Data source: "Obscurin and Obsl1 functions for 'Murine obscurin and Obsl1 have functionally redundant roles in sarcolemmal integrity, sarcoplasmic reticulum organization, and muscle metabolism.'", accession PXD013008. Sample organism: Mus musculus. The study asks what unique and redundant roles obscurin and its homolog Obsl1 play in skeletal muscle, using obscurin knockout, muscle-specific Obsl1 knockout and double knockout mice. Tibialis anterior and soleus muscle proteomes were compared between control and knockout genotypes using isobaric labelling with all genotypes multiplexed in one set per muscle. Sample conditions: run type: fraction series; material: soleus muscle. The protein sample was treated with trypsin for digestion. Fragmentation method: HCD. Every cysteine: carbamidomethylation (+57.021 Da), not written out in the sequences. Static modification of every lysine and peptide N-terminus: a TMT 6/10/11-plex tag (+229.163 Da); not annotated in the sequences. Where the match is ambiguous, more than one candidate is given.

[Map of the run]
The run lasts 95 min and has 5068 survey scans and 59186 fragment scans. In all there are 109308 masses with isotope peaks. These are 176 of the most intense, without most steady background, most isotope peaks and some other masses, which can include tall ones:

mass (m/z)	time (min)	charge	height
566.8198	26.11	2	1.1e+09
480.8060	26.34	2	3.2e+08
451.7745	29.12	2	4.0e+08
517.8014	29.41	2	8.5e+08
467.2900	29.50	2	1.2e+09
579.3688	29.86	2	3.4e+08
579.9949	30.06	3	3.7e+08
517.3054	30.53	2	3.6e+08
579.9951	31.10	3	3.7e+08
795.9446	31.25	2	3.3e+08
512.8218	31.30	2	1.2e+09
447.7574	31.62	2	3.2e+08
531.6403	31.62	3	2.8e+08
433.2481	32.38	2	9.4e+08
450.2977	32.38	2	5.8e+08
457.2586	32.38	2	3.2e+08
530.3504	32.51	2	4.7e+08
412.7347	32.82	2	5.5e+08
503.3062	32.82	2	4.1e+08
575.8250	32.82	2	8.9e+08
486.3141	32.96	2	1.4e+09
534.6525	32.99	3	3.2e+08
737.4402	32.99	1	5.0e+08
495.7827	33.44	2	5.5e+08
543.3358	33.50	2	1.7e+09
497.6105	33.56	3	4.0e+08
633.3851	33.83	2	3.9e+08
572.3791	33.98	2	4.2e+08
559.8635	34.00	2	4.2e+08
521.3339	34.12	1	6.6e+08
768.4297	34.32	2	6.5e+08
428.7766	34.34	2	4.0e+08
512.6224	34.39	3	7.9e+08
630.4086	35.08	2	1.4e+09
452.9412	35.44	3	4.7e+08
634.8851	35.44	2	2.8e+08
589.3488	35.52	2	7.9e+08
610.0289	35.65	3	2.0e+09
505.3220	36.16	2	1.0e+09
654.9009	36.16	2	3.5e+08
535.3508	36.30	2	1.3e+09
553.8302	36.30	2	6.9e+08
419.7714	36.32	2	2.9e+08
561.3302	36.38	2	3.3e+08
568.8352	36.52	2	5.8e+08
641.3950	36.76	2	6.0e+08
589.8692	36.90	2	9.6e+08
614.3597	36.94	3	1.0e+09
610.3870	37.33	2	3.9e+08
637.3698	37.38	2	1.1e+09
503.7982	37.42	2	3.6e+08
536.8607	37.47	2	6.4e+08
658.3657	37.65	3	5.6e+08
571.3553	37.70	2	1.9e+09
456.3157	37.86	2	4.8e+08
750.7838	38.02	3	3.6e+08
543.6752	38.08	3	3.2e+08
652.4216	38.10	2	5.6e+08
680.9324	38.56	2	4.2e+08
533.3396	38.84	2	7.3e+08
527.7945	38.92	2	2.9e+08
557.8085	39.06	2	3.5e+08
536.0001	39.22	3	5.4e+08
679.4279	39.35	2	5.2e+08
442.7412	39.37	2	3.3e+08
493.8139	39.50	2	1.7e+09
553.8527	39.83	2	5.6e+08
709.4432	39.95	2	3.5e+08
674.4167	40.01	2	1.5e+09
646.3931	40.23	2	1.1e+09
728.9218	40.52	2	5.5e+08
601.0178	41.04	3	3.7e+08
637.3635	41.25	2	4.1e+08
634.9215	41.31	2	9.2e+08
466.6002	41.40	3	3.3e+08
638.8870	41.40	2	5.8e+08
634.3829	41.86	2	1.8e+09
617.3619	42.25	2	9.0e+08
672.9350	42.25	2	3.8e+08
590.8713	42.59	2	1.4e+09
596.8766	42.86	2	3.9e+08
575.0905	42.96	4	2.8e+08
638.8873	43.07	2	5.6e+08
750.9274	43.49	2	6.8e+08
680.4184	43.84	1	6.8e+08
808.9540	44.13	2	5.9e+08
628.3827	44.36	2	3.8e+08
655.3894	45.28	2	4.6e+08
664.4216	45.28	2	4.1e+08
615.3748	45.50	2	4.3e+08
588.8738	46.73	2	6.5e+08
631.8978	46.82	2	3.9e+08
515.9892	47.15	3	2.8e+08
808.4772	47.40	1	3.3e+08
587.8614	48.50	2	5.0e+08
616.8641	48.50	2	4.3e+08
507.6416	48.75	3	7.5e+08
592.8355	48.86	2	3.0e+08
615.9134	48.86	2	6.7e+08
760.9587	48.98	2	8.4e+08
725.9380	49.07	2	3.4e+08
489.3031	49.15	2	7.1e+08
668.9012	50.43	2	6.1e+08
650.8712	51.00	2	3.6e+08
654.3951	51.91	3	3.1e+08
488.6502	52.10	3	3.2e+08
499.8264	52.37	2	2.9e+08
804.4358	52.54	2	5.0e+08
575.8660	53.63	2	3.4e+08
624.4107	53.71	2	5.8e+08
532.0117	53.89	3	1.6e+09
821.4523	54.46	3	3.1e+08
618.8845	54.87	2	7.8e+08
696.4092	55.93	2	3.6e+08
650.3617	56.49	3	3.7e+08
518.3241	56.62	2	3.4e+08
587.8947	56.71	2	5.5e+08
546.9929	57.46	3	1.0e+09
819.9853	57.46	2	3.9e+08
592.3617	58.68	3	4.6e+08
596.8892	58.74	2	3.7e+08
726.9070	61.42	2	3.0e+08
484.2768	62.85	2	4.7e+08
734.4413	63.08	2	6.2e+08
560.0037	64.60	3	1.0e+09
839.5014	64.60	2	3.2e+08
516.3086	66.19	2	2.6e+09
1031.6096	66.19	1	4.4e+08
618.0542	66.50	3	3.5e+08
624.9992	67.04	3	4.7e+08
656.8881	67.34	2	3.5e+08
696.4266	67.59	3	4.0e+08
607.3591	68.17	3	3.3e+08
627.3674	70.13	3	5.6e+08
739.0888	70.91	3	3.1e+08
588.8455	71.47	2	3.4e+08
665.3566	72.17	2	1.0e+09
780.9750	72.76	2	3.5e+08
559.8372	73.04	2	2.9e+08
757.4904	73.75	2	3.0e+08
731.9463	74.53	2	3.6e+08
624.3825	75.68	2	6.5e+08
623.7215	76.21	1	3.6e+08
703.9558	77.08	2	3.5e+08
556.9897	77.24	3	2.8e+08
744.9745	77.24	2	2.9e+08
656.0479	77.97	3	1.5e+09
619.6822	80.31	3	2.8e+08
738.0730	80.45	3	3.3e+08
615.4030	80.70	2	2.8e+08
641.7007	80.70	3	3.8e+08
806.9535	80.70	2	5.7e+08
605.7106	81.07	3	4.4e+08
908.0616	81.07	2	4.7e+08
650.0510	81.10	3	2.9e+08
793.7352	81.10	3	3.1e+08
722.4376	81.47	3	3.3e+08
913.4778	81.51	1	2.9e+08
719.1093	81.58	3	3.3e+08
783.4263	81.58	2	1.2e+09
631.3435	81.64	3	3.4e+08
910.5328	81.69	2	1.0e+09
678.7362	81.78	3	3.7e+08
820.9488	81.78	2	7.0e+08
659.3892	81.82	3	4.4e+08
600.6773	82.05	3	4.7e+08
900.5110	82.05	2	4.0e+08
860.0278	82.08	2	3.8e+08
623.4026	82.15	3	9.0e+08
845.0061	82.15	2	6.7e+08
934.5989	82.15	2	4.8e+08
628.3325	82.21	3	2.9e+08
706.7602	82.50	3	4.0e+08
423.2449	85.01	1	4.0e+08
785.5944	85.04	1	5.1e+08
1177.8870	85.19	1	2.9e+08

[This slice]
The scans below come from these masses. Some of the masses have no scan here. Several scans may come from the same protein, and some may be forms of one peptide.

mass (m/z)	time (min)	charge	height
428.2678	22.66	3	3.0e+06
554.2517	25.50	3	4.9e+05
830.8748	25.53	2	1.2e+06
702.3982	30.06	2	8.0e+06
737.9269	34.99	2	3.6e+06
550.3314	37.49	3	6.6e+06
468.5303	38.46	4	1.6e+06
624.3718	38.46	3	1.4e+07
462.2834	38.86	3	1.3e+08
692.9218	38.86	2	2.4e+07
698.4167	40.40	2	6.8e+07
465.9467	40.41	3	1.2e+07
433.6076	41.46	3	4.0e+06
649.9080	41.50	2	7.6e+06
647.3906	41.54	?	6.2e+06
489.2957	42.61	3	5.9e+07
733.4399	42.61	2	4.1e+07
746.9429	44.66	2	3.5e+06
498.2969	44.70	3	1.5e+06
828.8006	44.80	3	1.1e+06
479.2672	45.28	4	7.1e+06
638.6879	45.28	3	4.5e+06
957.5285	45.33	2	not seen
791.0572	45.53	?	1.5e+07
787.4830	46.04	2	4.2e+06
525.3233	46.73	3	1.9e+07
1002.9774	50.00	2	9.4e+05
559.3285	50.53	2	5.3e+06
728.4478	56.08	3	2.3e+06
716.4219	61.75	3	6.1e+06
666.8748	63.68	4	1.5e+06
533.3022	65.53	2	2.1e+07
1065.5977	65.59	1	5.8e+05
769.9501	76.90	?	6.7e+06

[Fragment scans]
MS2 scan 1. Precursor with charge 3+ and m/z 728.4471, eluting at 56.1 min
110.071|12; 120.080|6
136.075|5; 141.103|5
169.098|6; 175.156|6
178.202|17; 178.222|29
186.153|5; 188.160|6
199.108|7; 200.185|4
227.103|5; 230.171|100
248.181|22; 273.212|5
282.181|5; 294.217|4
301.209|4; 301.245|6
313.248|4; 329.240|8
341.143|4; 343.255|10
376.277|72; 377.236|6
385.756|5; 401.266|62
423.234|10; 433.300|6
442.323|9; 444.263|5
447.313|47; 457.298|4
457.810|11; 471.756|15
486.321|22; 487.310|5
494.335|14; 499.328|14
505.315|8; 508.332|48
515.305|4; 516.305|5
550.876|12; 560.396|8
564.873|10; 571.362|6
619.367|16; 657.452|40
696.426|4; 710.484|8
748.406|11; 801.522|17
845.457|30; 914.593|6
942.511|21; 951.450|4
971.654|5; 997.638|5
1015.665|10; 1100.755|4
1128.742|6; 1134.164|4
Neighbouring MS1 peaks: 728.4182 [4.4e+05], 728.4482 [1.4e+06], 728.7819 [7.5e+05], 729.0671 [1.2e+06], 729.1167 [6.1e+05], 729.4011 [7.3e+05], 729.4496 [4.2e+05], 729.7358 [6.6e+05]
Peak assignments:
ion	m/z
y1 +K	376.277
y2 +E	505.315
y3 +N	619.367
y4 +E	748.406
y5 +P	845.457
y5²⁺	423.234
y6 +P	942.511
y6²⁺	471.756
b1²⁺ +K	294.217
b3 +VD	801.522
b3²⁺	401.266
b4 +I	914.593
b4²⁺	457.810
b5 +T	1015.665
b5²⁺	508.332
b6 +L	1128.742
b6²⁺	564.873
y2-H2O	487.310
b5-H2O	997.638
b5-H2O²⁺	499.328
int(PE-CO)	199.108
int(PE)	227.103
whole tag	230.171
What it could be:
- KVDITLLPPENEK | 0.99
Protein: Microtubule-associated protein (Map4, A0A0G2JFH2)

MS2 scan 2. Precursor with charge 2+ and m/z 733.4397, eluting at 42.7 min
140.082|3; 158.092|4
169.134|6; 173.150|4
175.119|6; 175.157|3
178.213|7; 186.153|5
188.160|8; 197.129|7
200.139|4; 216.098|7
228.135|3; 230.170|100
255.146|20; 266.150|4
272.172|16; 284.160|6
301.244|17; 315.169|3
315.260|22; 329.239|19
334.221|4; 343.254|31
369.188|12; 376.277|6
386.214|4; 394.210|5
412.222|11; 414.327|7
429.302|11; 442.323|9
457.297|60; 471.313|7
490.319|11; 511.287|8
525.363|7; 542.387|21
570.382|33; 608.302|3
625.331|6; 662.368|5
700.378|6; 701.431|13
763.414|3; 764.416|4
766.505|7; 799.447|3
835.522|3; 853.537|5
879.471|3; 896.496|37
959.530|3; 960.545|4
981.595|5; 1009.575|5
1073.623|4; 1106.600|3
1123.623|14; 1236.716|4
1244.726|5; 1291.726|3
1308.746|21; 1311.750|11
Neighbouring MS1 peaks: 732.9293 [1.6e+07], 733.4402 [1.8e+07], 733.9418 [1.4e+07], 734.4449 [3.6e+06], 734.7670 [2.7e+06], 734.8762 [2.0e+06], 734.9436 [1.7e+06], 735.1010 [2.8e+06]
Peak assignments:
ion	m/z
y1 +R	175.119
y2 +P	272.172
y3 +N	386.214
y6 +SQV	700.378
y7 +V	799.447
y8 +P	896.496
y9 +I	1009.575
y10 +N	1123.623
b1 +L	343.254
b2 +N	457.297
b3 +I	570.382
b5 +PV	766.505
b6 +S	853.537
b7 +Q	981.595
y1-NH3	158.092
y2-NH3	255.146
y3-NH3	369.188
y8-NH3	879.471
y10-NH3	1106.600
b6-H2O	835.522
a1	315.260
a2	429.302
a3	542.387
int(PV-CO)	169.134
int(PV)	197.129
int(NI-CO)	200.139
int(SQ)	216.098
int(NI)	228.135
int(PVS-H2O)	266.150
int(PVS)	284.160
int(VSQ)	315.169
int(PVSQ)	412.222
int(PVSQV)	511.287
int(PVSQVN)	625.331
whole tag	230.170
What it could be:
- LNIPVSQVNPR | 0.99
Protein: Sodium/potassium-transporting ATPase subunit alpha-2 (Atp1a2, Q6PIE5) (or a close relative)

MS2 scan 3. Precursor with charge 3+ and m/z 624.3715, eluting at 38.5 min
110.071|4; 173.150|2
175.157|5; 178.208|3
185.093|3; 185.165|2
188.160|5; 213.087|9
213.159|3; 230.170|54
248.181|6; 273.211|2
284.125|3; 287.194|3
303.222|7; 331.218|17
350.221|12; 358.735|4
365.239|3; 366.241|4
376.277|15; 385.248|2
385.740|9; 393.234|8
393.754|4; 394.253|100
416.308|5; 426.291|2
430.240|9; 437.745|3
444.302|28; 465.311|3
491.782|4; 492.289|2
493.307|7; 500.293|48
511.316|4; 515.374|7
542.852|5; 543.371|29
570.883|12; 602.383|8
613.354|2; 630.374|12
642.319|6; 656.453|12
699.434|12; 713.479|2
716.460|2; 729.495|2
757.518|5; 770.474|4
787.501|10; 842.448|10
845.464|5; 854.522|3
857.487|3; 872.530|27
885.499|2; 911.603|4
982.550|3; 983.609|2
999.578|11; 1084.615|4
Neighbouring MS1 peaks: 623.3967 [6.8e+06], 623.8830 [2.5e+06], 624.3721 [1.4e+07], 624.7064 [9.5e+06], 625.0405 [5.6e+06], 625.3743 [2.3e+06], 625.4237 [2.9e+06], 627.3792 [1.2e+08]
Peak assignments:
ion	m/z
y1 +K	376.277
y4 +PSR	716.460
y4²⁺	358.735
y5 +A	787.501
y5²⁺	394.253
y7 +PD	999.578
y7²⁺	500.293
b1 +T	331.218
b2 +L	444.302
b3 +V	543.371
b4 +L	656.453
b6 +TD	872.530
b8 +PD	1084.615
y3-NH3	602.383
y4-NH3	699.434
y4-NH3²⁺	350.221
y5-NH3	770.474
y5-H2O²⁺	385.248
y5-NH3²⁺	385.740
y6-NH3	885.499
y7-NH3	982.550
y7-NH3²⁺	491.782
b2-H2O	426.291
b6-H2O	854.522
a1	303.222
a2	416.308
a3	515.374
int(PS)	185.093
int(LV-CO)	185.165
int(DP)	213.087
int(LV)	213.159
int(PDA)	284.125
whole tag	230.170
What it could be:
- TLVLTDPDAPSRK | 0.99
Protein: Phosphatidylethanolamine-binding protein 1 (Pebp1, P70296)

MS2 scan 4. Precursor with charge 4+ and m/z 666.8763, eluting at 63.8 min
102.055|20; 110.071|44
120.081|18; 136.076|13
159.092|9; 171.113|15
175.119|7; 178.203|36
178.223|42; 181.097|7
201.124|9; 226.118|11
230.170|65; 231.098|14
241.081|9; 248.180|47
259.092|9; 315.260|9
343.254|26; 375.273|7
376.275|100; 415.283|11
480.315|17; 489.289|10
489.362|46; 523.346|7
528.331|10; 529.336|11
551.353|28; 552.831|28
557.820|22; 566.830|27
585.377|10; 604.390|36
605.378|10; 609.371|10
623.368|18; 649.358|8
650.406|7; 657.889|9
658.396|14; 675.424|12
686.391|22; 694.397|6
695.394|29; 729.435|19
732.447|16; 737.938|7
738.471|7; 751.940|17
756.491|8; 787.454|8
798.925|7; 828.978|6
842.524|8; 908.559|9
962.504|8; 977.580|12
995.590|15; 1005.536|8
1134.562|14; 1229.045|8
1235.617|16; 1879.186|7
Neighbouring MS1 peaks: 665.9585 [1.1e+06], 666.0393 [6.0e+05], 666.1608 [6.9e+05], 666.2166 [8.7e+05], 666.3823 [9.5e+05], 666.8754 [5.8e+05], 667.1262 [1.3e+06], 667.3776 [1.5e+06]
Peak assignments:
ion	m/z
y1 +K	376.275
y2 +L	489.362
y3 +D	604.390
y4 +A	675.424
y5 +G	732.447
b1 +I	343.254
b2 +H	480.315
b3 +A	551.353
b6 +PLF	908.559
b7 +S	995.590
b8²⁺ +H	566.830
b9²⁺ +I	623.368
b11²⁺ +SG	695.394
b12²⁺ +I	751.940
b13²⁺ +A	787.454
y4-NH3	658.396
b7-H2O	977.580
b7-H2O²⁺	489.289
b8-H2O²⁺	557.820
b10-H2O²⁺	657.889
b11-H2O²⁺	686.391
b14-H2O²⁺	828.978
a1	315.260
int(GI)	171.113
int(IS)	201.124
int(TE)	231.098
int(EE-H2O)	241.081
int(EE)	259.092
imm E	102.055
imm H	110.071
imm F	120.081
whole tag	230.170
What it could be:
- IHAPLFSHISGIATEEGADLK | 0.99
Protein: Microtubule-associated protein (Map4, A0A0G2JFH2)

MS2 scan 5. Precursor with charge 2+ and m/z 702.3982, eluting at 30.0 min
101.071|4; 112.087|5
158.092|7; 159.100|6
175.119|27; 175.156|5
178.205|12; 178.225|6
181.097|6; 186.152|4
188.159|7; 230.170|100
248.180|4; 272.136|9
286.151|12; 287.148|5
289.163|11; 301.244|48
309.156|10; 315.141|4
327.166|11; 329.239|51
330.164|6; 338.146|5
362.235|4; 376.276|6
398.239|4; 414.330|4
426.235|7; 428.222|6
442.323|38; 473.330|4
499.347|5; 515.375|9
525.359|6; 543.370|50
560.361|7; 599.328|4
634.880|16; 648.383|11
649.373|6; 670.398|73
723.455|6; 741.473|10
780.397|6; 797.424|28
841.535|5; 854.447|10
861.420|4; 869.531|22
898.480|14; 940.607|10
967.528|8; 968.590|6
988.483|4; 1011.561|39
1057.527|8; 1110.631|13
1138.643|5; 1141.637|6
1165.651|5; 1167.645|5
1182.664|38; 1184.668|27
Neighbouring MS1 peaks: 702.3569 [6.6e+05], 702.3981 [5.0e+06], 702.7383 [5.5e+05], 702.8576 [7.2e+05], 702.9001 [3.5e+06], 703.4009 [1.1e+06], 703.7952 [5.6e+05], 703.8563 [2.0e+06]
Peak assignments:
ion	m/z
y1 +R	175.119
y2 +N	289.163
y7	861.420
b1 +V	329.239
b2 +L	442.323
b3 +T	543.370
b5 +PT	741.473
b6 +Q	869.531
b7 +V	968.590
y1-NH3	158.092
y2-NH3	272.136
y5-CH4SO	599.328
y7-CH4SO	797.424
y8-CH4SO	898.480
y9-CH4SO	1011.561
b3-H2O	525.359
b5-H2O	723.455
a1	301.244
a2	414.330
a3	515.375
a6	841.535
a7	940.607
prec-CH4SO²⁺	670.398
int(PTQ-H2O)	309.156
int(PTQ)	327.166
int(PTQV)	426.235
imm Q	101.071
imm R-NH3	112.087
whole tag	230.170
What it could be:
- VLTPTQVM[Oxidation]NR | 0.99
Protein: Phosphatidylethanolamine-binding protein 1 (Pebp1, P70296)

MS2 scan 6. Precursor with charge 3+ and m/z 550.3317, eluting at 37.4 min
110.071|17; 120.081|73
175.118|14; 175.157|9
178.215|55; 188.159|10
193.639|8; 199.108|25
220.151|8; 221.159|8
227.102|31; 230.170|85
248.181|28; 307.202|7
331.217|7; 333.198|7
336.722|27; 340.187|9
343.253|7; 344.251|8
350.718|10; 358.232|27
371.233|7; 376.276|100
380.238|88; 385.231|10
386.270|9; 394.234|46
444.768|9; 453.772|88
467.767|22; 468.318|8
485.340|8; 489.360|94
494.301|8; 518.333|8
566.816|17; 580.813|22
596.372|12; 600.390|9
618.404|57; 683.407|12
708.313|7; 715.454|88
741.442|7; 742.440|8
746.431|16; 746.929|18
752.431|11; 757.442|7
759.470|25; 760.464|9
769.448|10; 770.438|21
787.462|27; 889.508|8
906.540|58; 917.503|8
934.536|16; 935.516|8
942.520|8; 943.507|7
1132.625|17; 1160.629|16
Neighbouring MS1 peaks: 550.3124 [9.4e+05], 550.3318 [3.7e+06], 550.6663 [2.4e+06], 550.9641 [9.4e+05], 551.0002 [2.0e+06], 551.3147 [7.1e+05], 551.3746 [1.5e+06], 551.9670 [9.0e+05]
Peak assignments:
ion	m/z
y1 +K	376.276
y2 +I	489.360
y3 +E	618.404
y4 +P	715.454
y4²⁺	358.232
b1 +R	386.270
b1²⁺	193.639
b2 +V	485.340
b3²⁺ +Q	307.202
b4²⁺ +S	350.718
b5 +S	787.462
b5²⁺	394.234
b6 +F	934.536
b6²⁺	467.767
b8 +PE	1160.629
b8²⁺	580.813
y3-H2O	600.390
b2-NH3	468.318
b3-NH3	596.372
b4-NH3	683.407
b5-H2O	769.448
b5-NH3	770.438
b5-H2O²⁺	385.231
b6-NH3	917.503
a5	759.470
a6	906.540
a8	1132.625
int(PE-CO)	199.108
int(PE)	227.102
int(PEI)	340.187
imm F	120.081
whole tag	230.170
What it could be:
- RVQSSFPEIK | 0.99
Protein: Microtubule-associated protein (Map4, A0A0G2JFH2)

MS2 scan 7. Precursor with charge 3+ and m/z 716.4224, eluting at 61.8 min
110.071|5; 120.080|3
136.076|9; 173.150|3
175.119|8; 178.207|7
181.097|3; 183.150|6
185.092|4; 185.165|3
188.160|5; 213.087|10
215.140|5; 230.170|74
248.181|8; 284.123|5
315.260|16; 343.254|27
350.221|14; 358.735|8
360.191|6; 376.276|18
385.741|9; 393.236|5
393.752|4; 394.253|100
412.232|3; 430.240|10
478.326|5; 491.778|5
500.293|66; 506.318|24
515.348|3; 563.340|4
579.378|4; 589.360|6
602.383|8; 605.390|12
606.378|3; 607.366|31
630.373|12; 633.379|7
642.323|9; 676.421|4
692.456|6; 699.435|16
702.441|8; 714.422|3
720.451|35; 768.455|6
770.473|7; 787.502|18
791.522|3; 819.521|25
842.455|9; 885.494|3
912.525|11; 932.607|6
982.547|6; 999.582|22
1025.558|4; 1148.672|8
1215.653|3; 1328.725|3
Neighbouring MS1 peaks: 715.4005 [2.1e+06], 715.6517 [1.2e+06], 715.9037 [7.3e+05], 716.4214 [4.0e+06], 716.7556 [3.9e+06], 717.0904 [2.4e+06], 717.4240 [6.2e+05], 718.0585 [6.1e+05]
Against scan 3, this peptide measures about 276.15 Da heavier. The peaks in common include that scan's y1, y4²⁺, y5, y5²⁺, y7 and y7²⁺. Moved by the same mass: scan 3's b1 to 607.366 (b3 here), b2 to 720.451 (b4 here), b3 to 819.521 (b5 here), b4 to 932.607 (b6 here), b6 to 1148.672 (b8 here).
Peak assignments:
ion	m/z
y1 +K	376.276
y4²⁺ +PSR	358.735
y5 +A	787.502
y5²⁺	394.253
y7 +PD	999.582
y7²⁺	500.293
y9 +TD	1215.653
b1 +L	343.254
b2 +Y	506.318
b3 +T	607.366
b4 +L	720.451
b5 +V	819.521
b6 +L	932.607
b8 +TD	1148.672
y2-NH3	515.348
y3-NH3	602.383
y4-NH3	699.435
y4-NH3²⁺	350.221
y5-NH3	770.473
y5-NH3²⁺	385.741
y6-NH3	885.494
y7-NH3	982.547
y7-NH3²⁺	491.778
b3-H2O	589.360
b4-H2O	702.441
a1	315.260
a2	478.326
a4	692.456
a5	791.522
int(PS)	185.092
int(DP)	213.087
int(TL)	215.140
int(PDA)	284.123
int(APSR)	412.232
imm Y	136.076
whole tag	230.170
What it could be:
- LYTLVLTDPDAPSRK | 0.99
Protein: Phosphatidylethanolamine-binding protein 1 (Pebp1, P70296)

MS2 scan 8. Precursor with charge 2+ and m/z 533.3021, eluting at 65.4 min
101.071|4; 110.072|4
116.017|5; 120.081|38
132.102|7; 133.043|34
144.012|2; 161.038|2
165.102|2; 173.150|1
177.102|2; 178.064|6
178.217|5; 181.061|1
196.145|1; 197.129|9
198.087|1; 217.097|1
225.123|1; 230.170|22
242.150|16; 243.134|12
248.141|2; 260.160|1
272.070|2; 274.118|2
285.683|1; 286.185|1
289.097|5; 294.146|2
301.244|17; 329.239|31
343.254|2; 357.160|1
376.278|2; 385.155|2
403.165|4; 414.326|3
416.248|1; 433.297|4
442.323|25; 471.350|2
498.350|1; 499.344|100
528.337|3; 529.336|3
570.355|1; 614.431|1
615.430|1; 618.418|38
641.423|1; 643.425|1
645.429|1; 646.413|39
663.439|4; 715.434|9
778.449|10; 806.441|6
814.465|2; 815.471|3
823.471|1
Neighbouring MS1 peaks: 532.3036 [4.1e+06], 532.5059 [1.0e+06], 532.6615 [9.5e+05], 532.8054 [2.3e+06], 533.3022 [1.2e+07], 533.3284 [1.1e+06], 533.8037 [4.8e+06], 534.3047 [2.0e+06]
Peak assignments:
ion	m/z
y1 +L	132.102
y2 +Q	260.160
b1 +V	329.239
b2 +L	442.323
b3 +G	499.344
b4 +F	646.413
b5 +C	806.441
y2-H2O	242.150
y2-NH3	243.134
y3-NH3	403.165
a1	301.244
a2	414.326
a3	471.350
a4	618.418
a5	778.449
int(CQ)	289.097
imm Q	101.071
imm F	120.081
imm C(cam)	133.043
whole tag	230.170
What it could be:
- VLGFCQL | 0.98
Protein: Sodium/potassium-transporting ATPase subunit alpha-2 (Atp1a2, Q6PIE5) (or a close relative)

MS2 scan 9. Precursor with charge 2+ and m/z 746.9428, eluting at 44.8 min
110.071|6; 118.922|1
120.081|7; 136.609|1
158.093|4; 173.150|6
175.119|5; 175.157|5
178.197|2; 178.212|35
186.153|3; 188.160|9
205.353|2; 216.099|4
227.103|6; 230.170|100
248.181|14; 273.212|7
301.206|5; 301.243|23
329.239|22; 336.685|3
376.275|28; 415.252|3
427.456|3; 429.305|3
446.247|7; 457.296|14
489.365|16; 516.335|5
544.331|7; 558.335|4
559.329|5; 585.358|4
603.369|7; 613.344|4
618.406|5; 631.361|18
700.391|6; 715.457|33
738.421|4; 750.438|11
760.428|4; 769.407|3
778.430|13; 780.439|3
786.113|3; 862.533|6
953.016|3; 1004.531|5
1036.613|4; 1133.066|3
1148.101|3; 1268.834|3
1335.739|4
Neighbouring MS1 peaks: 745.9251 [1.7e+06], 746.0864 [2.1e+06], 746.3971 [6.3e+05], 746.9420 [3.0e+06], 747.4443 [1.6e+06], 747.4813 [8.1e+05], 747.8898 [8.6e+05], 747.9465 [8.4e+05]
Compared with scan 6, this peptide measures about 156.10 Da lighter. Shared peaks include scan 6's y1, y2, y3 and y4. Shifted by that mass: scan 6's b2 to 329.239 (b1 here), b5 to 631.361 (b4 here), b6 to 778.430 (b5 here), b8 to 1004.531 (b7 here).
Peak assignments:
ion	m/z
y1 +K	376.275
y2 +I	489.365
y3 +E	618.406
y4 +P	715.457
y5 +F	862.533
b1 +V	329.239
b2 +Q	457.296
b3 +S	544.331
b4 +S	631.361
b5 +F	778.430
b7 +PE	1004.531
b4-H2O	613.344
b5-H2O	760.428
a1	301.243
a2	429.305
a3	516.335
a4	603.369
a5	750.438
prec-NH3²⁺	738.421
int(QS)	216.099
int(PE)	227.103
imm F	120.081
whole tag	230.170
What it could be:
- VQSSFPEIK | 0.99
Protein: Microtubule-associated protein (Map4, A0A0G2JFH2)

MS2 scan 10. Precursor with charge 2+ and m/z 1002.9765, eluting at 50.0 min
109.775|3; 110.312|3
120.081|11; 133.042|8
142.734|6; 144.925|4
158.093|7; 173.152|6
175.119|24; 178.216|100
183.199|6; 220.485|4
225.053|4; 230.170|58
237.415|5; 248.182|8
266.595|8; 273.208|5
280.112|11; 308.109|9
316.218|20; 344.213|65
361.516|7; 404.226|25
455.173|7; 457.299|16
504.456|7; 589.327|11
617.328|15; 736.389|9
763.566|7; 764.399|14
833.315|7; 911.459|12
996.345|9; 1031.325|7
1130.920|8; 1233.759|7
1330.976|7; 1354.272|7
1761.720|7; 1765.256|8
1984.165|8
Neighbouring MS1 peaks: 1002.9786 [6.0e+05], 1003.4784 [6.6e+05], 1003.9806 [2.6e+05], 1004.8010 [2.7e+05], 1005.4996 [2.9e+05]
Peak assignments:
ion	m/z
y1 +R	175.119
y4 +GTA	404.226
b1 +N	344.213
b2 +I	457.299
b3 +C	617.328
b4 +F	764.399
b5 +F	911.459
y1-NH3	158.093
a1	316.218
a3	589.327
int(CFF)	455.173
imm F	120.081
imm C(cam)	133.042
whole tag	230.170
What it could be:
- NICFFSTNCVEGTAR | 0.90
Protein: Sodium/potassium-transporting ATPase subunit alpha-2 (Atp1a2, Q6PIE5)

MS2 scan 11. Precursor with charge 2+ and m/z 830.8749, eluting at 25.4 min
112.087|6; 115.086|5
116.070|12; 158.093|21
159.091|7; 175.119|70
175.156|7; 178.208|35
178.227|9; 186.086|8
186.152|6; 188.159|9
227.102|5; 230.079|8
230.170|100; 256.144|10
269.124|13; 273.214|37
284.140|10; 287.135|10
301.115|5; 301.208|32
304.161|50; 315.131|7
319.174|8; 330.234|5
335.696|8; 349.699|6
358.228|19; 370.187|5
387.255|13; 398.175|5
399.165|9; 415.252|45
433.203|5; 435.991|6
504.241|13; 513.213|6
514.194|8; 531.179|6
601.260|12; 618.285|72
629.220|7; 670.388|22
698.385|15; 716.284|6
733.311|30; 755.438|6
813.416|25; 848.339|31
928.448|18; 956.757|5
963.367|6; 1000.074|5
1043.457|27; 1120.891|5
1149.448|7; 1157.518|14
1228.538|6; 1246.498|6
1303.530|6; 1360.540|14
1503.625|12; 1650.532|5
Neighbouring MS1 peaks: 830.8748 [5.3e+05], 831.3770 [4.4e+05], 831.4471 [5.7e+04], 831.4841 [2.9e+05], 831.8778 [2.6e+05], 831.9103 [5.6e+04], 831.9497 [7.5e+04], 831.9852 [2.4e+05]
Peak assignments:
ion	m/z
y1 +R	175.119
y2 +E	304.161
y3 +E	433.203
y4 +A	504.241
y5 +N	618.285
y6 +D	733.311
y7 +D	848.339
y8 +D	963.367
y9 +W	1149.448
y10 +P	1246.498
y11 +G	1303.530
y12 +G	1360.540
b1 +A	301.208
b2 +G	358.228
b3 +G	415.252
b5 +PW	698.385
b6 +D	813.416
b7 +D	928.448
b8 +D	1043.457
b9 +N	1157.518
b10 +A	1228.538
y1-NH3	158.093
y2-NH3	287.135
y5-NH3	601.260
y6-NH3	716.284
a1	273.214
a2	330.234
a3	387.255
a5	670.388
int(NA)	186.086
int(DN)	230.079
int(PW-CO)	256.144
int(PW)	284.140
int(DNA)	301.115
int(NAE)	315.131
int(PWD)	399.165
int(PWDD)	514.194
int(PWDDD)	629.220
imm R-NH3	112.087
imm W	159.091
whole tag	230.170
What it could be:
- AGGPWDDDNAEER | 0.99
Protein: Microtubule-associated protein (Map4, A0A0G2JFH2)

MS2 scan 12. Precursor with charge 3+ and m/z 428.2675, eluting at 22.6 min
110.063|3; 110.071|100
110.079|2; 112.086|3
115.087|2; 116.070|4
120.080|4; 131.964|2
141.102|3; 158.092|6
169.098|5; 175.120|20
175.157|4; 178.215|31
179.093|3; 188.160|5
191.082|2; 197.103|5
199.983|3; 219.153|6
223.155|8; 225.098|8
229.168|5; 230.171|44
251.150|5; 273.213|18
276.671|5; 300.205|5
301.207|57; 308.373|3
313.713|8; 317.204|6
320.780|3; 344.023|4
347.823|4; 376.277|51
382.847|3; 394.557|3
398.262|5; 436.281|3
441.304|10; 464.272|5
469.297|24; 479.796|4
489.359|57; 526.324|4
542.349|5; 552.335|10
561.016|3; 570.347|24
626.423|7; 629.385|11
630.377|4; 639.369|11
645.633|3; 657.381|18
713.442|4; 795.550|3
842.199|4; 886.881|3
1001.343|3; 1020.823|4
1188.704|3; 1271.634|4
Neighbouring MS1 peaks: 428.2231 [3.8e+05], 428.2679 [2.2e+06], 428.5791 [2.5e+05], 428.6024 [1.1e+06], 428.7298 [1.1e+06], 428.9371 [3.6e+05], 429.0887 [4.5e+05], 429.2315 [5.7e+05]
Peak assignments:
ion	m/z
y1 +K	376.277
y2 +L	489.359
y3 +H	626.423
y3²⁺	313.713
y4 +S	713.442
b1 +A	301.207
b2 +P	398.262
b3 +A	469.297
b4 +T	570.347
b5 +S	657.381
b4-H2O	552.335
b5-H2O	639.369
a1	273.213
a3	441.304
a4	542.349
a5	629.385
int(PA-CO)	141.102
int(PA)	169.098
int(SH-CO)	197.103
int(HL-CO)	223.155
int(SH)	225.098
int(HL)	251.150
imm H	110.071
whole tag	230.171
What it could be:
- APATSHLK | 0.99
Protein: Microtubule-associated protein (Map4, A0A0G2JFH2)

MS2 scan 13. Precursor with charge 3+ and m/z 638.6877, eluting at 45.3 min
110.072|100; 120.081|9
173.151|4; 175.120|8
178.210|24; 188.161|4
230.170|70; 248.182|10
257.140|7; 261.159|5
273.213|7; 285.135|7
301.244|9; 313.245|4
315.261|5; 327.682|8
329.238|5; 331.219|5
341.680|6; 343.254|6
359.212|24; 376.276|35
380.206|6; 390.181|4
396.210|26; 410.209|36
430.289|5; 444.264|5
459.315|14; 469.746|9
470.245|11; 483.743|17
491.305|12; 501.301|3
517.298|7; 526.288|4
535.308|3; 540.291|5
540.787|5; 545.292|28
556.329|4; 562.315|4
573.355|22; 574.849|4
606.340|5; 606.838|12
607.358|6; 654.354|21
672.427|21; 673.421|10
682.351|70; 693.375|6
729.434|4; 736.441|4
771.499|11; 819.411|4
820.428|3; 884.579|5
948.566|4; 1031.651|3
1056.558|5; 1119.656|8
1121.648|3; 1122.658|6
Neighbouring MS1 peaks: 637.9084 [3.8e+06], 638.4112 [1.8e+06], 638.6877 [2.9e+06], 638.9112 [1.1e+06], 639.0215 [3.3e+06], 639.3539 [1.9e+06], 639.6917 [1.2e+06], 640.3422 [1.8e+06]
Peak assignments:
ion	m/z
y1 +K	376.276
b1 +E	359.212
b2 +W	545.292
b3 +H	682.351
b3²⁺	341.680
b4 +H	819.411
b4²⁺	410.209
b5²⁺ +F	483.743
y2-CH4SO	459.315
y3-CH4SO	573.355
y4-CH4SO	672.427
y6-CH4SO	884.579
y7-CH4SO	1031.651
a1	331.219
a2	517.298
a3	654.354
int(HF-CO)	257.140
int(FL)	261.159
int(HF)	285.135
imm H	110.072
imm F	120.081
whole tag	230.170
What it could be:
- EWHHFLVVNM[Oxidation]K | 0.99
Protein: Phosphatidylethanolamine-binding protein 1 (Pebp1, P70296) (or a close relative)

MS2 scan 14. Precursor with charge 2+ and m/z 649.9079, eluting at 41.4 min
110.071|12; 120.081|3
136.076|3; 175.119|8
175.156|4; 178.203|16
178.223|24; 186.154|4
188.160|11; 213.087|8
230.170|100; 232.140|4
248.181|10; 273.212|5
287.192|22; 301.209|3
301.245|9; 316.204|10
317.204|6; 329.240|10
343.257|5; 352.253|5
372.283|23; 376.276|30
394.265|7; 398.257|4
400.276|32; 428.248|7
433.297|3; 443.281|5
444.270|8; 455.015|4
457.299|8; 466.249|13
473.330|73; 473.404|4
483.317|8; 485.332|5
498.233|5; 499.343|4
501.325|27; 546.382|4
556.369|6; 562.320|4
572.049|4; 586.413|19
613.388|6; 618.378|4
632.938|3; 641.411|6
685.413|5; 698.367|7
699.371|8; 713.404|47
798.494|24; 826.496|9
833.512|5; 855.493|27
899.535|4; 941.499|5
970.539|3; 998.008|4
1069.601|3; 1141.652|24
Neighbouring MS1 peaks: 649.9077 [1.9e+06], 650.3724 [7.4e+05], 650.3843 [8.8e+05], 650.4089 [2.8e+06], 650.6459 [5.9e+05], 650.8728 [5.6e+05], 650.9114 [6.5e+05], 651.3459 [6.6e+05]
Peak assignments:
ion	m/z
y1 +K	376.276
y2 +P	473.330
y3 +L	586.413
y5 +PD	798.494
y6 +T	899.535
b1 +G	287.192
b2 +L	400.276
b3 +T	501.325
b5 +PD	713.404
b6 +L	826.496
b3-H2O	483.317
a2	372.283
a5	685.413
int(PD)	213.087
whole tag	230.170
What it could be:
- GLTPDLPK | 0.99
Protein: Microtubule-associated protein (Map4, A0A0G2JFH2)

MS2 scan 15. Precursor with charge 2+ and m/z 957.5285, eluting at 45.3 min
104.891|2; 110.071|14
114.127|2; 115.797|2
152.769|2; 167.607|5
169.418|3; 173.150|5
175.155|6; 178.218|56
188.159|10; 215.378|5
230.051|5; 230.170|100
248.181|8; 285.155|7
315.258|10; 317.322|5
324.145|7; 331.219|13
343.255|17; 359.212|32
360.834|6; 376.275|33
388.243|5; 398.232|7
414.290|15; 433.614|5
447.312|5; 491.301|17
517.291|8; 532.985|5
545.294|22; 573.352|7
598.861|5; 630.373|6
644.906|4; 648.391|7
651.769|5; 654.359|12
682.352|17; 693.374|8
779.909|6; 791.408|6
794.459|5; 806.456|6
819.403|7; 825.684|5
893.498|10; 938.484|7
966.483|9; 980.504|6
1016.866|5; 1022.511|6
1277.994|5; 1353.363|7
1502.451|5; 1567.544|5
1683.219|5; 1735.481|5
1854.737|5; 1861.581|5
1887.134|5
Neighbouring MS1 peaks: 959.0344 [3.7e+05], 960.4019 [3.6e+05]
Same neutral mass as scan 13, at another charge and at about the same time. The peaks in common include scan 13's b1, b2, b3, b4 and y1.
Peak assignments:
ion	m/z
y1 +K	376.275
b1 +E	359.212
b2 +W	545.294
b3 +H	682.352
b4 +H	819.403
b5 +F	966.483
y3-CH4SO	573.352
a1	331.219
a2	517.291
a3	654.359
a5	938.484
imm H	110.071
whole tag	230.170
What it could be:
- EWHHFLVVNM[Oxidation]K | 0.98
Protein: Phosphatidylethanolamine-binding protein 1 (Pebp1, P70296) (or a close relative)

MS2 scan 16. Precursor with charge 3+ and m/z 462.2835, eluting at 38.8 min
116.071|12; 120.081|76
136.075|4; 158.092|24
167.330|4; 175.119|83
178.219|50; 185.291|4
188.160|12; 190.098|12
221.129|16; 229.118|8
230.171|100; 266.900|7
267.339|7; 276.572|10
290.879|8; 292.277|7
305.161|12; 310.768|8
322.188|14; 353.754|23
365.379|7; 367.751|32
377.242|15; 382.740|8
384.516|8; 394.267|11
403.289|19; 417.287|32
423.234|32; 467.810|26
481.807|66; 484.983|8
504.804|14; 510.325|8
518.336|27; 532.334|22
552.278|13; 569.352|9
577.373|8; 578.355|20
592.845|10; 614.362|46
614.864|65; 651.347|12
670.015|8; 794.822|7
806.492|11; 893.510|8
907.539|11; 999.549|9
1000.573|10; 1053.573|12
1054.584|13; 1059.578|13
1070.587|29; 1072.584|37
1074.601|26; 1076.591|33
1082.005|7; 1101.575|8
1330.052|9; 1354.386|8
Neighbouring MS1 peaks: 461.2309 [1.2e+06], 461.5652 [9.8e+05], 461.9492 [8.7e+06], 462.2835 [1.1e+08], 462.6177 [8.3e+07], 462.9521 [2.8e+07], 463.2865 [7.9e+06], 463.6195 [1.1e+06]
Peak assignments:
ion	m/z
y1 +R	175.119
y2 +F	322.188
y3 +T	423.234
y4 +E	552.278
y5 +V	651.347
y6²⁺ +K	504.804
b1 +F	377.242
b2²⁺ +K	367.751
b3²⁺ +V	417.287
b4²⁺ +E	481.807
b5²⁺ +T	532.334
y1-NH3	158.092
y2-NH3	305.161
imm F	120.081
whole tag	230.171
What it could be:
- FKVETFR | 0.99
Protein: Phosphatidylethanolamine-binding protein 1 (Pebp1, P70296)

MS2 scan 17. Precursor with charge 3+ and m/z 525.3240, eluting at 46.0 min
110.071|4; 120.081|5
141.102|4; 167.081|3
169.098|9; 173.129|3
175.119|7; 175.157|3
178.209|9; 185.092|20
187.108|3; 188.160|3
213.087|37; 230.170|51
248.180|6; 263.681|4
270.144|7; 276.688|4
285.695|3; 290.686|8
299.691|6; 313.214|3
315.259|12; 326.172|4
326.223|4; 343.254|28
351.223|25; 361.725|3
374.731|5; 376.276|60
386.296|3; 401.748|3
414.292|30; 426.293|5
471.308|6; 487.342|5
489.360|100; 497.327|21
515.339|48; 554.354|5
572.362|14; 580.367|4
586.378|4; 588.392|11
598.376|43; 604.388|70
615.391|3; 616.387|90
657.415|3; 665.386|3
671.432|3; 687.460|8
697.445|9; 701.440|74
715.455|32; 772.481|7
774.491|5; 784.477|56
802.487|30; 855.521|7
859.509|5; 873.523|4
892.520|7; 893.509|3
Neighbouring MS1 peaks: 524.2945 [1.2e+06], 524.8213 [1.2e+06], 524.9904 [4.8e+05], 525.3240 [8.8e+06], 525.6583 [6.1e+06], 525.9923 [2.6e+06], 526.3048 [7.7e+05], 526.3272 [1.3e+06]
Peak assignments:
ion	m/z
y1 +K	376.276
y2 +L	489.360
y3 +D	604.388
y4 +P	701.440
y4²⁺	351.223
y5 +A	772.481
y6 +S	859.509
b1 +L	343.254
b2 +A	414.292
b3 +T	515.339
b4 +T	616.387
b5 +V	715.455
b6 +S	802.487
b7 +A	873.523
y3-H2O	586.378
b3-H2O	497.327
b4-H2O	598.376
b5-H2O	697.445
b6-H2O	784.477
b7-H2O	855.521
a1	315.259
a2	386.296
a3	487.342
a4	588.392
a5	687.460
a6	774.491
int(AP-CO)	141.102
int(AP)	169.098
int(PD-CO)	185.092
int(VS)	187.108
int(PD)	213.087
int(PDL)	326.172
whole tag	230.170
What it could be:
- LATTVSAPDLK | 0.99
Protein: Microtubule-associated protein (Map4, A0A0G2JFH2)

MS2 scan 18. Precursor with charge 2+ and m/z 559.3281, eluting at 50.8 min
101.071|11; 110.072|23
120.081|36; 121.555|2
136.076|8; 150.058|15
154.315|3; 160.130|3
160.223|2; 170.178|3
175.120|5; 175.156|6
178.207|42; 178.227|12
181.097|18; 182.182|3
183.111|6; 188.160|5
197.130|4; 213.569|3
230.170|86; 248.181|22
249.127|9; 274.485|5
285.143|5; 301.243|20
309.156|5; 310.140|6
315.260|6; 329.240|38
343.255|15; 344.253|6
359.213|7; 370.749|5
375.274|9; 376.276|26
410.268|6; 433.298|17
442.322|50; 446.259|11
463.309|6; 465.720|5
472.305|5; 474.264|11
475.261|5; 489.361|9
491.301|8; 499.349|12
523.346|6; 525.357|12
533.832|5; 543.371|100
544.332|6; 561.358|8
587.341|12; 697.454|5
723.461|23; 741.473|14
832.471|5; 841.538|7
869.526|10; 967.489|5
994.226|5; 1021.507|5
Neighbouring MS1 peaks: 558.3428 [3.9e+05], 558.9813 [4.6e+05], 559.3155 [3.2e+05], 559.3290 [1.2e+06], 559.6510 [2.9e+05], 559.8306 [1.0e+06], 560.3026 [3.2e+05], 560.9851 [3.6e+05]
Against scan 5, the neutral mass is about 286.14 Da lighter. The peaks in common include scan 5's b1, b2, b3, b5 and b6.
Peak assignments:
ion	m/z
y1 +M	150.058
y2 +V	249.127
b1 +V	329.240
b2 +L	442.322
b3 +T	543.371
b5 +PT	741.473
b6 +Q	869.526
b3-H2O	525.357
b5-H2O	723.461
a1	301.243
a6	841.538
imm Q	101.071
whole tag	230.170
What it could be:
- VLTPTQVM | 0.99
Protein: Phosphatidylethanolamine-binding protein 1 (Pebp1, P70296)

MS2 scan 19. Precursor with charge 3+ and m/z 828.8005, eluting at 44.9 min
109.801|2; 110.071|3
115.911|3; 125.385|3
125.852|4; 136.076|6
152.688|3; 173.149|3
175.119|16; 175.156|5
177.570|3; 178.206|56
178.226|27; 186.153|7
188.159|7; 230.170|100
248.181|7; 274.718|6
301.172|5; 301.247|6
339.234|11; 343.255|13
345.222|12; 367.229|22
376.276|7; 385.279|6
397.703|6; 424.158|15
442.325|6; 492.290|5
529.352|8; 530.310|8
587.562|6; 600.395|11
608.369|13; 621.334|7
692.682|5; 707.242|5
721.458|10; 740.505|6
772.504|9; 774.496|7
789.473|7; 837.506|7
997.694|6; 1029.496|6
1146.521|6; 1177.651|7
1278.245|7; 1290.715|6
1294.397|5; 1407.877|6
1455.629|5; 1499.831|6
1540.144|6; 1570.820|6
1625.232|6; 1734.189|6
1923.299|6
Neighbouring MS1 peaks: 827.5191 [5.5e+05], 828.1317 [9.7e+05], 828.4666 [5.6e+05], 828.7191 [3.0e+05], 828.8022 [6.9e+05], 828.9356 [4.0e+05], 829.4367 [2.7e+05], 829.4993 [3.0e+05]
Peak assignments: no ion series assigned
What it could be: not identified

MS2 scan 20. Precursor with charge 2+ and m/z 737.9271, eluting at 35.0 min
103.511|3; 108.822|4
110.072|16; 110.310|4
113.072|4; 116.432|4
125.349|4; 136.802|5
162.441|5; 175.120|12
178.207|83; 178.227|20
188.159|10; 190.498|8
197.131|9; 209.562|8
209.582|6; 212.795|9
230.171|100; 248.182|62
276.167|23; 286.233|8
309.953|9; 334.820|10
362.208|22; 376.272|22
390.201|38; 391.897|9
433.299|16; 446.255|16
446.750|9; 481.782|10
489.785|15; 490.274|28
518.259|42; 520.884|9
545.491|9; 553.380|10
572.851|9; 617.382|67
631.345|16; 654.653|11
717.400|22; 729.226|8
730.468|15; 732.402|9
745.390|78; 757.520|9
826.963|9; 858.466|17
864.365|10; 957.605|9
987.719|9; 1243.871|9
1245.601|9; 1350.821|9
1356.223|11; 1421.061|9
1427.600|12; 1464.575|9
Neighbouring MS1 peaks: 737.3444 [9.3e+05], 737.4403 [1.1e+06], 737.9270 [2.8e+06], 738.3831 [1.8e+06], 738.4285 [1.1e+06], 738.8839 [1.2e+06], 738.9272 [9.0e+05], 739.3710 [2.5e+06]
Peak assignments:
ion	m/z
y1 +K	376.272
y2 +G	433.299
y4 +PS	617.382
y5 +L	730.468
y7 +LN	957.605
b1 +C	390.201
b2 +Q	518.259
b3 +L	631.345
b4 +N	745.390
b5 +L	858.466
a1	362.208
a2	490.274
whole tag	230.171
What it could be:
- CQLNLPSGK | 0.99
Protein: Sodium/potassium-transporting ATPase subunit alpha-2 (Atp1a2, Q6PIE5)

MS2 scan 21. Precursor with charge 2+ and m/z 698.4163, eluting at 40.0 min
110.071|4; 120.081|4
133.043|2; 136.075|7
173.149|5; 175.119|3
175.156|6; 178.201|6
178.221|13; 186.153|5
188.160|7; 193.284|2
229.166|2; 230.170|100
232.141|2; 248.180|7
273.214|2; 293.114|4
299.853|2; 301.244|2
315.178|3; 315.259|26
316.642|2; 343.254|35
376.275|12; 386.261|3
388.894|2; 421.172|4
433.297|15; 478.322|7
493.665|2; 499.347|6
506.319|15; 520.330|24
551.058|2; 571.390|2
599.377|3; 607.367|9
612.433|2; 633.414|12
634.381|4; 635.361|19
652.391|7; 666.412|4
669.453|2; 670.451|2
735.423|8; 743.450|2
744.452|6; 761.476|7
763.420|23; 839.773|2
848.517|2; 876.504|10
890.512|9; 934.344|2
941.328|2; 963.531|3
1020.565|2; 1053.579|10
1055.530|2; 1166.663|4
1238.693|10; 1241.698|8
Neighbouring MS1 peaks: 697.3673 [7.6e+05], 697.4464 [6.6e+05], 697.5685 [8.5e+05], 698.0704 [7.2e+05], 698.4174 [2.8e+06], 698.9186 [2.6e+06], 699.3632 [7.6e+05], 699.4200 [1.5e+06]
Peak assignments:
ion	m/z
y1 +K	376.275
y2 +G	433.297
y3 +S	520.330
y4 +L	633.414
y5 +Q	761.476
y6 +E	890.512
y7 +Y	1053.579
b1 +L	343.254
b2 +Y	506.319
b3 +E	635.361
b4 +Q	763.420
b5 +L	876.504
b6 +S	963.531
b7 +G	1020.565
y5-NH3	744.452
a1	315.259
a2	478.322
a3	607.367
a4	735.423
int(YE)	293.114
int(YEQ)	421.172
imm Y	136.075
whole tag	230.170
What it could be:
- LYEQLSGK | 0.99
Protein: Phosphatidylethanolamine-binding protein 1 (Pebp1, P70296)

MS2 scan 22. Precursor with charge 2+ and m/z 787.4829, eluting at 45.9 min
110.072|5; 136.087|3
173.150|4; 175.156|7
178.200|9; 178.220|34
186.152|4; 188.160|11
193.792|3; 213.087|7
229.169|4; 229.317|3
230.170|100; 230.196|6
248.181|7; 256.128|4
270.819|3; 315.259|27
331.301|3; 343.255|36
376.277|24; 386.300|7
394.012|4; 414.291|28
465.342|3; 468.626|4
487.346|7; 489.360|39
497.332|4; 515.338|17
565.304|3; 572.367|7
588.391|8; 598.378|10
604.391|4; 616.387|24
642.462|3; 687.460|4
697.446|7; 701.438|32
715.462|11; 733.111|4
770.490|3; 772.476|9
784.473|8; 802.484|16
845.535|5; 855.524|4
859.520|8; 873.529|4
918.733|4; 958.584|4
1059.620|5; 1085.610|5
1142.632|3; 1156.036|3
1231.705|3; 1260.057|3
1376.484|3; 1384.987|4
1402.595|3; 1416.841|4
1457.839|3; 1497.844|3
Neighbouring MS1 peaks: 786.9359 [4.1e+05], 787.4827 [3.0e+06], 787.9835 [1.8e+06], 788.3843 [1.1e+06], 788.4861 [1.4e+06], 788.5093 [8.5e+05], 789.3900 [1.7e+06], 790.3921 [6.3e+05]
Same neutral mass as scan 17, in a different charge state and at about the same time. Shared peaks include scan 17's b6, b7, y1, y2, y3, y4, y5 and y6.
Peak assignments:
ion	m/z
y1 +K	376.277
y2 +L	489.360
y3 +D	604.391
y4 +P	701.438
y5 +A	772.476
y6 +S	859.520
y7 +V	958.584
y8 +T	1059.620
y10 +AT	1231.705
b1 +L	343.255
b2 +A	414.291
b3 +T	515.338
b4 +T	616.387
b5 +V	715.462
b6 +S	802.484
b7 +A	873.529
b9 +PD	1085.610
b3-H2O	497.332
b4-H2O	598.378
b5-H2O	697.446
b6-H2O	784.473
b7-H2O	855.524
a1	315.259
a2	386.300
a3	487.346
a4	588.391
a5	687.460
a7	845.535
int(PD)	213.087
int(SAP)	256.128
whole tag	230.170
What it could be:
- LATTVSAPDLK | 0.99
Protein: Microtubule-associated protein (Map4, A0A0G2JFH2)

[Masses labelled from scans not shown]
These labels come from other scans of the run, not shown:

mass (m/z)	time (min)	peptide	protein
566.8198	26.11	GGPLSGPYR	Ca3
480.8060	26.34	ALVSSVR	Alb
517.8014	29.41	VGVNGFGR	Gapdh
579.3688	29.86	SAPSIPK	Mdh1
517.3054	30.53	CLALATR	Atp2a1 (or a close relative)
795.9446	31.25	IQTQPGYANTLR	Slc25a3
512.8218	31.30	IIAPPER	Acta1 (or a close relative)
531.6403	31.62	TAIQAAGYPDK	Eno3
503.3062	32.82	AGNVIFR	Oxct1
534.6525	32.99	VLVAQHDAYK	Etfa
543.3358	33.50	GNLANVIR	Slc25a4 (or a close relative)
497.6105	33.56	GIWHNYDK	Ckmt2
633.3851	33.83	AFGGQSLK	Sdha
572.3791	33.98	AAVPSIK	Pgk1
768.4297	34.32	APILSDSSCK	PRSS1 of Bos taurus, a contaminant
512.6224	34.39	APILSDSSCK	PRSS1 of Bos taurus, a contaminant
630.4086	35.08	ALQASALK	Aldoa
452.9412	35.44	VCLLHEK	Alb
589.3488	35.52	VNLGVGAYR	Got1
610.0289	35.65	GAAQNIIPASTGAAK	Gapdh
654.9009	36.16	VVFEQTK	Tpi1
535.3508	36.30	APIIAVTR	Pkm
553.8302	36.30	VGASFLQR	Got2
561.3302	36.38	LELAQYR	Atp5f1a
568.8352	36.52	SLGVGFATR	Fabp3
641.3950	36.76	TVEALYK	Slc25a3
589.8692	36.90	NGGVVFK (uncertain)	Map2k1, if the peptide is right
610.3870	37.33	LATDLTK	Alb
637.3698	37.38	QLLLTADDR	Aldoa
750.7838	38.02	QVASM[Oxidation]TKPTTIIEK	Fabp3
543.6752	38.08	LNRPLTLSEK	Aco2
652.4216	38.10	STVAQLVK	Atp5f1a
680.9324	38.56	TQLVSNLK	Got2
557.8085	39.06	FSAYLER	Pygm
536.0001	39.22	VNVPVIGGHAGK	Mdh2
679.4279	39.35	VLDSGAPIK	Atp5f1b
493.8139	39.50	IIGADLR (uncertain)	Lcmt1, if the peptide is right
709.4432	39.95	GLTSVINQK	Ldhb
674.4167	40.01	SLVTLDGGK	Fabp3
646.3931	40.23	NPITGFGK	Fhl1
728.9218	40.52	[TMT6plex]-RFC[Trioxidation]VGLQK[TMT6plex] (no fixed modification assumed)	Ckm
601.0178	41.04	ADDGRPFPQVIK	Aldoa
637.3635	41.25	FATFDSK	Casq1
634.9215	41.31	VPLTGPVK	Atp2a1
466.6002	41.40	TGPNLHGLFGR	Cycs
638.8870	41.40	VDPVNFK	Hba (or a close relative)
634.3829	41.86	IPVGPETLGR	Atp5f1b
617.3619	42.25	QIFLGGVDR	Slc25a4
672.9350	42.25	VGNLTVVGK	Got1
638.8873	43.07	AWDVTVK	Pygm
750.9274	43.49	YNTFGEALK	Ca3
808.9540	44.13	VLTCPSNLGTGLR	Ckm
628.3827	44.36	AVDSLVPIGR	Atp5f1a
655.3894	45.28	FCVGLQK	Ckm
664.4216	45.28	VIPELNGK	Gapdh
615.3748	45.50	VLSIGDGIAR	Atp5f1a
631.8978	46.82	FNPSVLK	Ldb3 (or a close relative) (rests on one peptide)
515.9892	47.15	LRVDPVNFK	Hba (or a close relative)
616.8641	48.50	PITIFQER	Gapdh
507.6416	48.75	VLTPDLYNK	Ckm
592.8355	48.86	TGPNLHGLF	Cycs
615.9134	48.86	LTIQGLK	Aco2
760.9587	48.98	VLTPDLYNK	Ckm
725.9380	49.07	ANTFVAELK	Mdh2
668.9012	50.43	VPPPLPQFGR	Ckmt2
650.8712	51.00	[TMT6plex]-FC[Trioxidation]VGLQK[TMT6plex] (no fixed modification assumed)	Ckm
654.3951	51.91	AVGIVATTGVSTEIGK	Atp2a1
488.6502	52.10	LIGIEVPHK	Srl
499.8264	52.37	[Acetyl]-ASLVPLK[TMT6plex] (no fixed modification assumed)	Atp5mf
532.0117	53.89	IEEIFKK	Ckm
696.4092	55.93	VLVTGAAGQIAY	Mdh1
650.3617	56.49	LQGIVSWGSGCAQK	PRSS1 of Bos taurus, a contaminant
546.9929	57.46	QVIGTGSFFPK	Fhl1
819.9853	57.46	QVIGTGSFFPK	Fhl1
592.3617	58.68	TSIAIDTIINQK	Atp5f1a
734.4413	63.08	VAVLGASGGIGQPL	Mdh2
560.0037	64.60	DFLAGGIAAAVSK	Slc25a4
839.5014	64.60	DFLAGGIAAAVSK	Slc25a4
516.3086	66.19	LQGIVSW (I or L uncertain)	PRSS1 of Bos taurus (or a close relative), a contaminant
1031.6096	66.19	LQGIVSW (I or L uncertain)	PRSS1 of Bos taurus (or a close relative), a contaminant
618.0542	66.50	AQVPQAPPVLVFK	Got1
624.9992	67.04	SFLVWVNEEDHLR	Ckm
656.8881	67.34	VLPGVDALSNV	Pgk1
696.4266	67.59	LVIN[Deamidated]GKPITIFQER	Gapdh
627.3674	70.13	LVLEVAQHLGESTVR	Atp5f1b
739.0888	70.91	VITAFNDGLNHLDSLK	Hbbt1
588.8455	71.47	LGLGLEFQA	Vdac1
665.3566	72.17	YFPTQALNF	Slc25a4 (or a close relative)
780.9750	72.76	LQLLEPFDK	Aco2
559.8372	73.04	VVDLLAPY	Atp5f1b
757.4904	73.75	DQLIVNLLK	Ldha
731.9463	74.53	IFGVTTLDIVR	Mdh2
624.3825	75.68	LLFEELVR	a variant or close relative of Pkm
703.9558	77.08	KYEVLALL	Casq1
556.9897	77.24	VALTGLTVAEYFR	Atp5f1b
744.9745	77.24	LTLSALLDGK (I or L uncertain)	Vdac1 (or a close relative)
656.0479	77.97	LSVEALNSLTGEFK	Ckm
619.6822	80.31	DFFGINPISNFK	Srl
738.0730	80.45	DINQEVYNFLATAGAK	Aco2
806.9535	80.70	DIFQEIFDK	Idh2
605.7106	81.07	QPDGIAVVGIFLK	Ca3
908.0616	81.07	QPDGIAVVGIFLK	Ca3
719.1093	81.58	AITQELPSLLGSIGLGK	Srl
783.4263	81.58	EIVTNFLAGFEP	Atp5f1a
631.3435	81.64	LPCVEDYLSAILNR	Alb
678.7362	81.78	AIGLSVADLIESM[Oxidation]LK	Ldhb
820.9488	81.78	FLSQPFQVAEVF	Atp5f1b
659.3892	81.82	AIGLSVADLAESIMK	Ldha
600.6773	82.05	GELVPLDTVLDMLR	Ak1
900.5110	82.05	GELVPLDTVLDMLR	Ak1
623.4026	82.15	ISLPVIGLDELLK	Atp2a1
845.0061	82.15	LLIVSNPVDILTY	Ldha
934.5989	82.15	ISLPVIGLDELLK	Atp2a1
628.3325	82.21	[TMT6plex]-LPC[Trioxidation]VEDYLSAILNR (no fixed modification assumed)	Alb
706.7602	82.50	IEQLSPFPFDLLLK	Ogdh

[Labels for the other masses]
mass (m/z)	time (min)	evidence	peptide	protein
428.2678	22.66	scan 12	APATSHLK	Map4
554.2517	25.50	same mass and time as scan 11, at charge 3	AGGPWDDDNAEER	Map4
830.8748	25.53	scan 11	AGGPWDDDNAEER	Map4
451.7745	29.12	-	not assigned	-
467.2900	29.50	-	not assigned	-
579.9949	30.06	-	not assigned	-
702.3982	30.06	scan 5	VLTPTQVM[Oxidation]NR	Pebp1
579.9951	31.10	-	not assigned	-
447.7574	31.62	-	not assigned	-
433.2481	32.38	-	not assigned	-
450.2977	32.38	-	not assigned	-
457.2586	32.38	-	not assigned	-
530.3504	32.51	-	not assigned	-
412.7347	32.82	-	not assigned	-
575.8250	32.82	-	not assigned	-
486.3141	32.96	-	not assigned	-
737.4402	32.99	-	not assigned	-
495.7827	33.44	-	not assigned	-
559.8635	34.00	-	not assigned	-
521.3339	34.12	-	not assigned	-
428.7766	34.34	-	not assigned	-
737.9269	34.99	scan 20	CQLNLPSGK	Atp1a2
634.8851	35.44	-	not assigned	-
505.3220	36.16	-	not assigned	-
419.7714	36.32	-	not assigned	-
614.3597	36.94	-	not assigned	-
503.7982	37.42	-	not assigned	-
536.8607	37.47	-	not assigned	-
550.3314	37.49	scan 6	RVQSSFPEIK	Map4
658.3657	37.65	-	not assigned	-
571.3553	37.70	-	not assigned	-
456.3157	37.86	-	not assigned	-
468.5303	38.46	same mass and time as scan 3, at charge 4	TLVLTDPDAPSRK	Pebp1
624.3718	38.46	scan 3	TLVLTDPDAPSRK	Pebp1
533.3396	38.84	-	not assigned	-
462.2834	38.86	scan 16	FKVETFR	Pebp1
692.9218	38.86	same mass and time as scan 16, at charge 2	FKVETFR	Pebp1
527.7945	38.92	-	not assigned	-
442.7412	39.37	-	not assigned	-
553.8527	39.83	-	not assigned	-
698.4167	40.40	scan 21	LYEQLSGK	Pebp1
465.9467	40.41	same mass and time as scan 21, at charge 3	LYEQLSGK	Pebp1
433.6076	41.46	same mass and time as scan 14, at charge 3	GLTPDLPK	Map4
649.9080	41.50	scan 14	GLTPDLPK	Map4
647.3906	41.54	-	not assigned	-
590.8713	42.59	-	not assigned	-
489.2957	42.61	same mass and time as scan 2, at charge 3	LNIPVSQVNPR	Atp1a2 (or a close relative)
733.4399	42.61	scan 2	LNIPVSQVNPR	Atp1a2 (or a close relative)
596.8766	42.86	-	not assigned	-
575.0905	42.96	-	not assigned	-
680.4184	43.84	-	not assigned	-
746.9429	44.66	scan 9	VQSSFPEIK	Map4
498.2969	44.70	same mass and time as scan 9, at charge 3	VQSSFPEIK	Map4
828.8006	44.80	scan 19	not assigned	-
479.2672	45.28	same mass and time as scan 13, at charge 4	EWHHFLVVNM[Oxidation]K	Pebp1 (or a close relative)
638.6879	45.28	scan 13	EWHHFLVVNM[Oxidation]K	Pebp1 (or a close relative)
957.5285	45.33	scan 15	EWHHFLVVNM[Oxidation]K	Pebp1 (or a close relative)
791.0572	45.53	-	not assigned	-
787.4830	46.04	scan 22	LATTVSAPDLK	Map4
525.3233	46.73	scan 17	LATTVSAPDLK	Map4
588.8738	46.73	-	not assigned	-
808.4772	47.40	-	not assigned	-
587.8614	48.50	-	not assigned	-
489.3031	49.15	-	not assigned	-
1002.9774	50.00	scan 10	NICFFSTNCVEGTAR	Atp1a2
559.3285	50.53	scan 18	VLTPTQVM	Pebp1
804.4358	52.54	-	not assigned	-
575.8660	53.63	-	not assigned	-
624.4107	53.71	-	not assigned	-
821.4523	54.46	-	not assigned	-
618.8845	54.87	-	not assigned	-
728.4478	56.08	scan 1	KVDITLLPPENEK	Map4
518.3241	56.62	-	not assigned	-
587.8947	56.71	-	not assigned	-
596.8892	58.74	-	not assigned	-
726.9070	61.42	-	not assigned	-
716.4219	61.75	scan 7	LYTLVLTDPDAPSRK	Pebp1
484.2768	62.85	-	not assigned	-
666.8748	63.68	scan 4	IHAPLFSHISGIATEEGADLK	Map4
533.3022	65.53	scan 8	VLGFCQL	Atp1a2 (or a close relative)
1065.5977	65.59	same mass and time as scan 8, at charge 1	VLGFCQL	Atp1a2 (or a close relative)
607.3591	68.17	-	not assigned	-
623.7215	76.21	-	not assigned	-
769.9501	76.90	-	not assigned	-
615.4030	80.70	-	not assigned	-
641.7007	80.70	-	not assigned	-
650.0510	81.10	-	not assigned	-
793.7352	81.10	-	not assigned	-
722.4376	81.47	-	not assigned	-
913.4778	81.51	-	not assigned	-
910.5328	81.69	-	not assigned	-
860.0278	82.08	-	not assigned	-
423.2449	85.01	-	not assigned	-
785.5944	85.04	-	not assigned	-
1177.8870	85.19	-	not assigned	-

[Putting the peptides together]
- Scans 1, 4, 6, 9, 11, 12, 14, 17 and 22: 8 peptides of Microtubule-associated protein (Map4, A0A0G2JFH2). These scans cover residues 150-162, 249-256, 597-617, 697-706, 970-982, 1076-1083 and 1357-1367 of its 1441 residues.
- Scans 2, 8, 10 and 20: 4 peptides of Sodium/potassium-transporting ATPase subunit alpha-2 (Atp1a2, Q6PIE5). These scans cover residues 239-253, 549-561 and 645-655 of its 1020 residues. 2 of the peptides could also come from a close relative.
- Scans 3, 5, 7, 13, 15, 16, 18 and 21: 7 peptides of Phosphatidylethanolamine-binding protein 1 (Pebp1, P70296). These scans cover residues 40-49, 63-77, 83-93, 149-155 and 180-187 of its 187 residues. 1 of the peptides could also come from a close relative.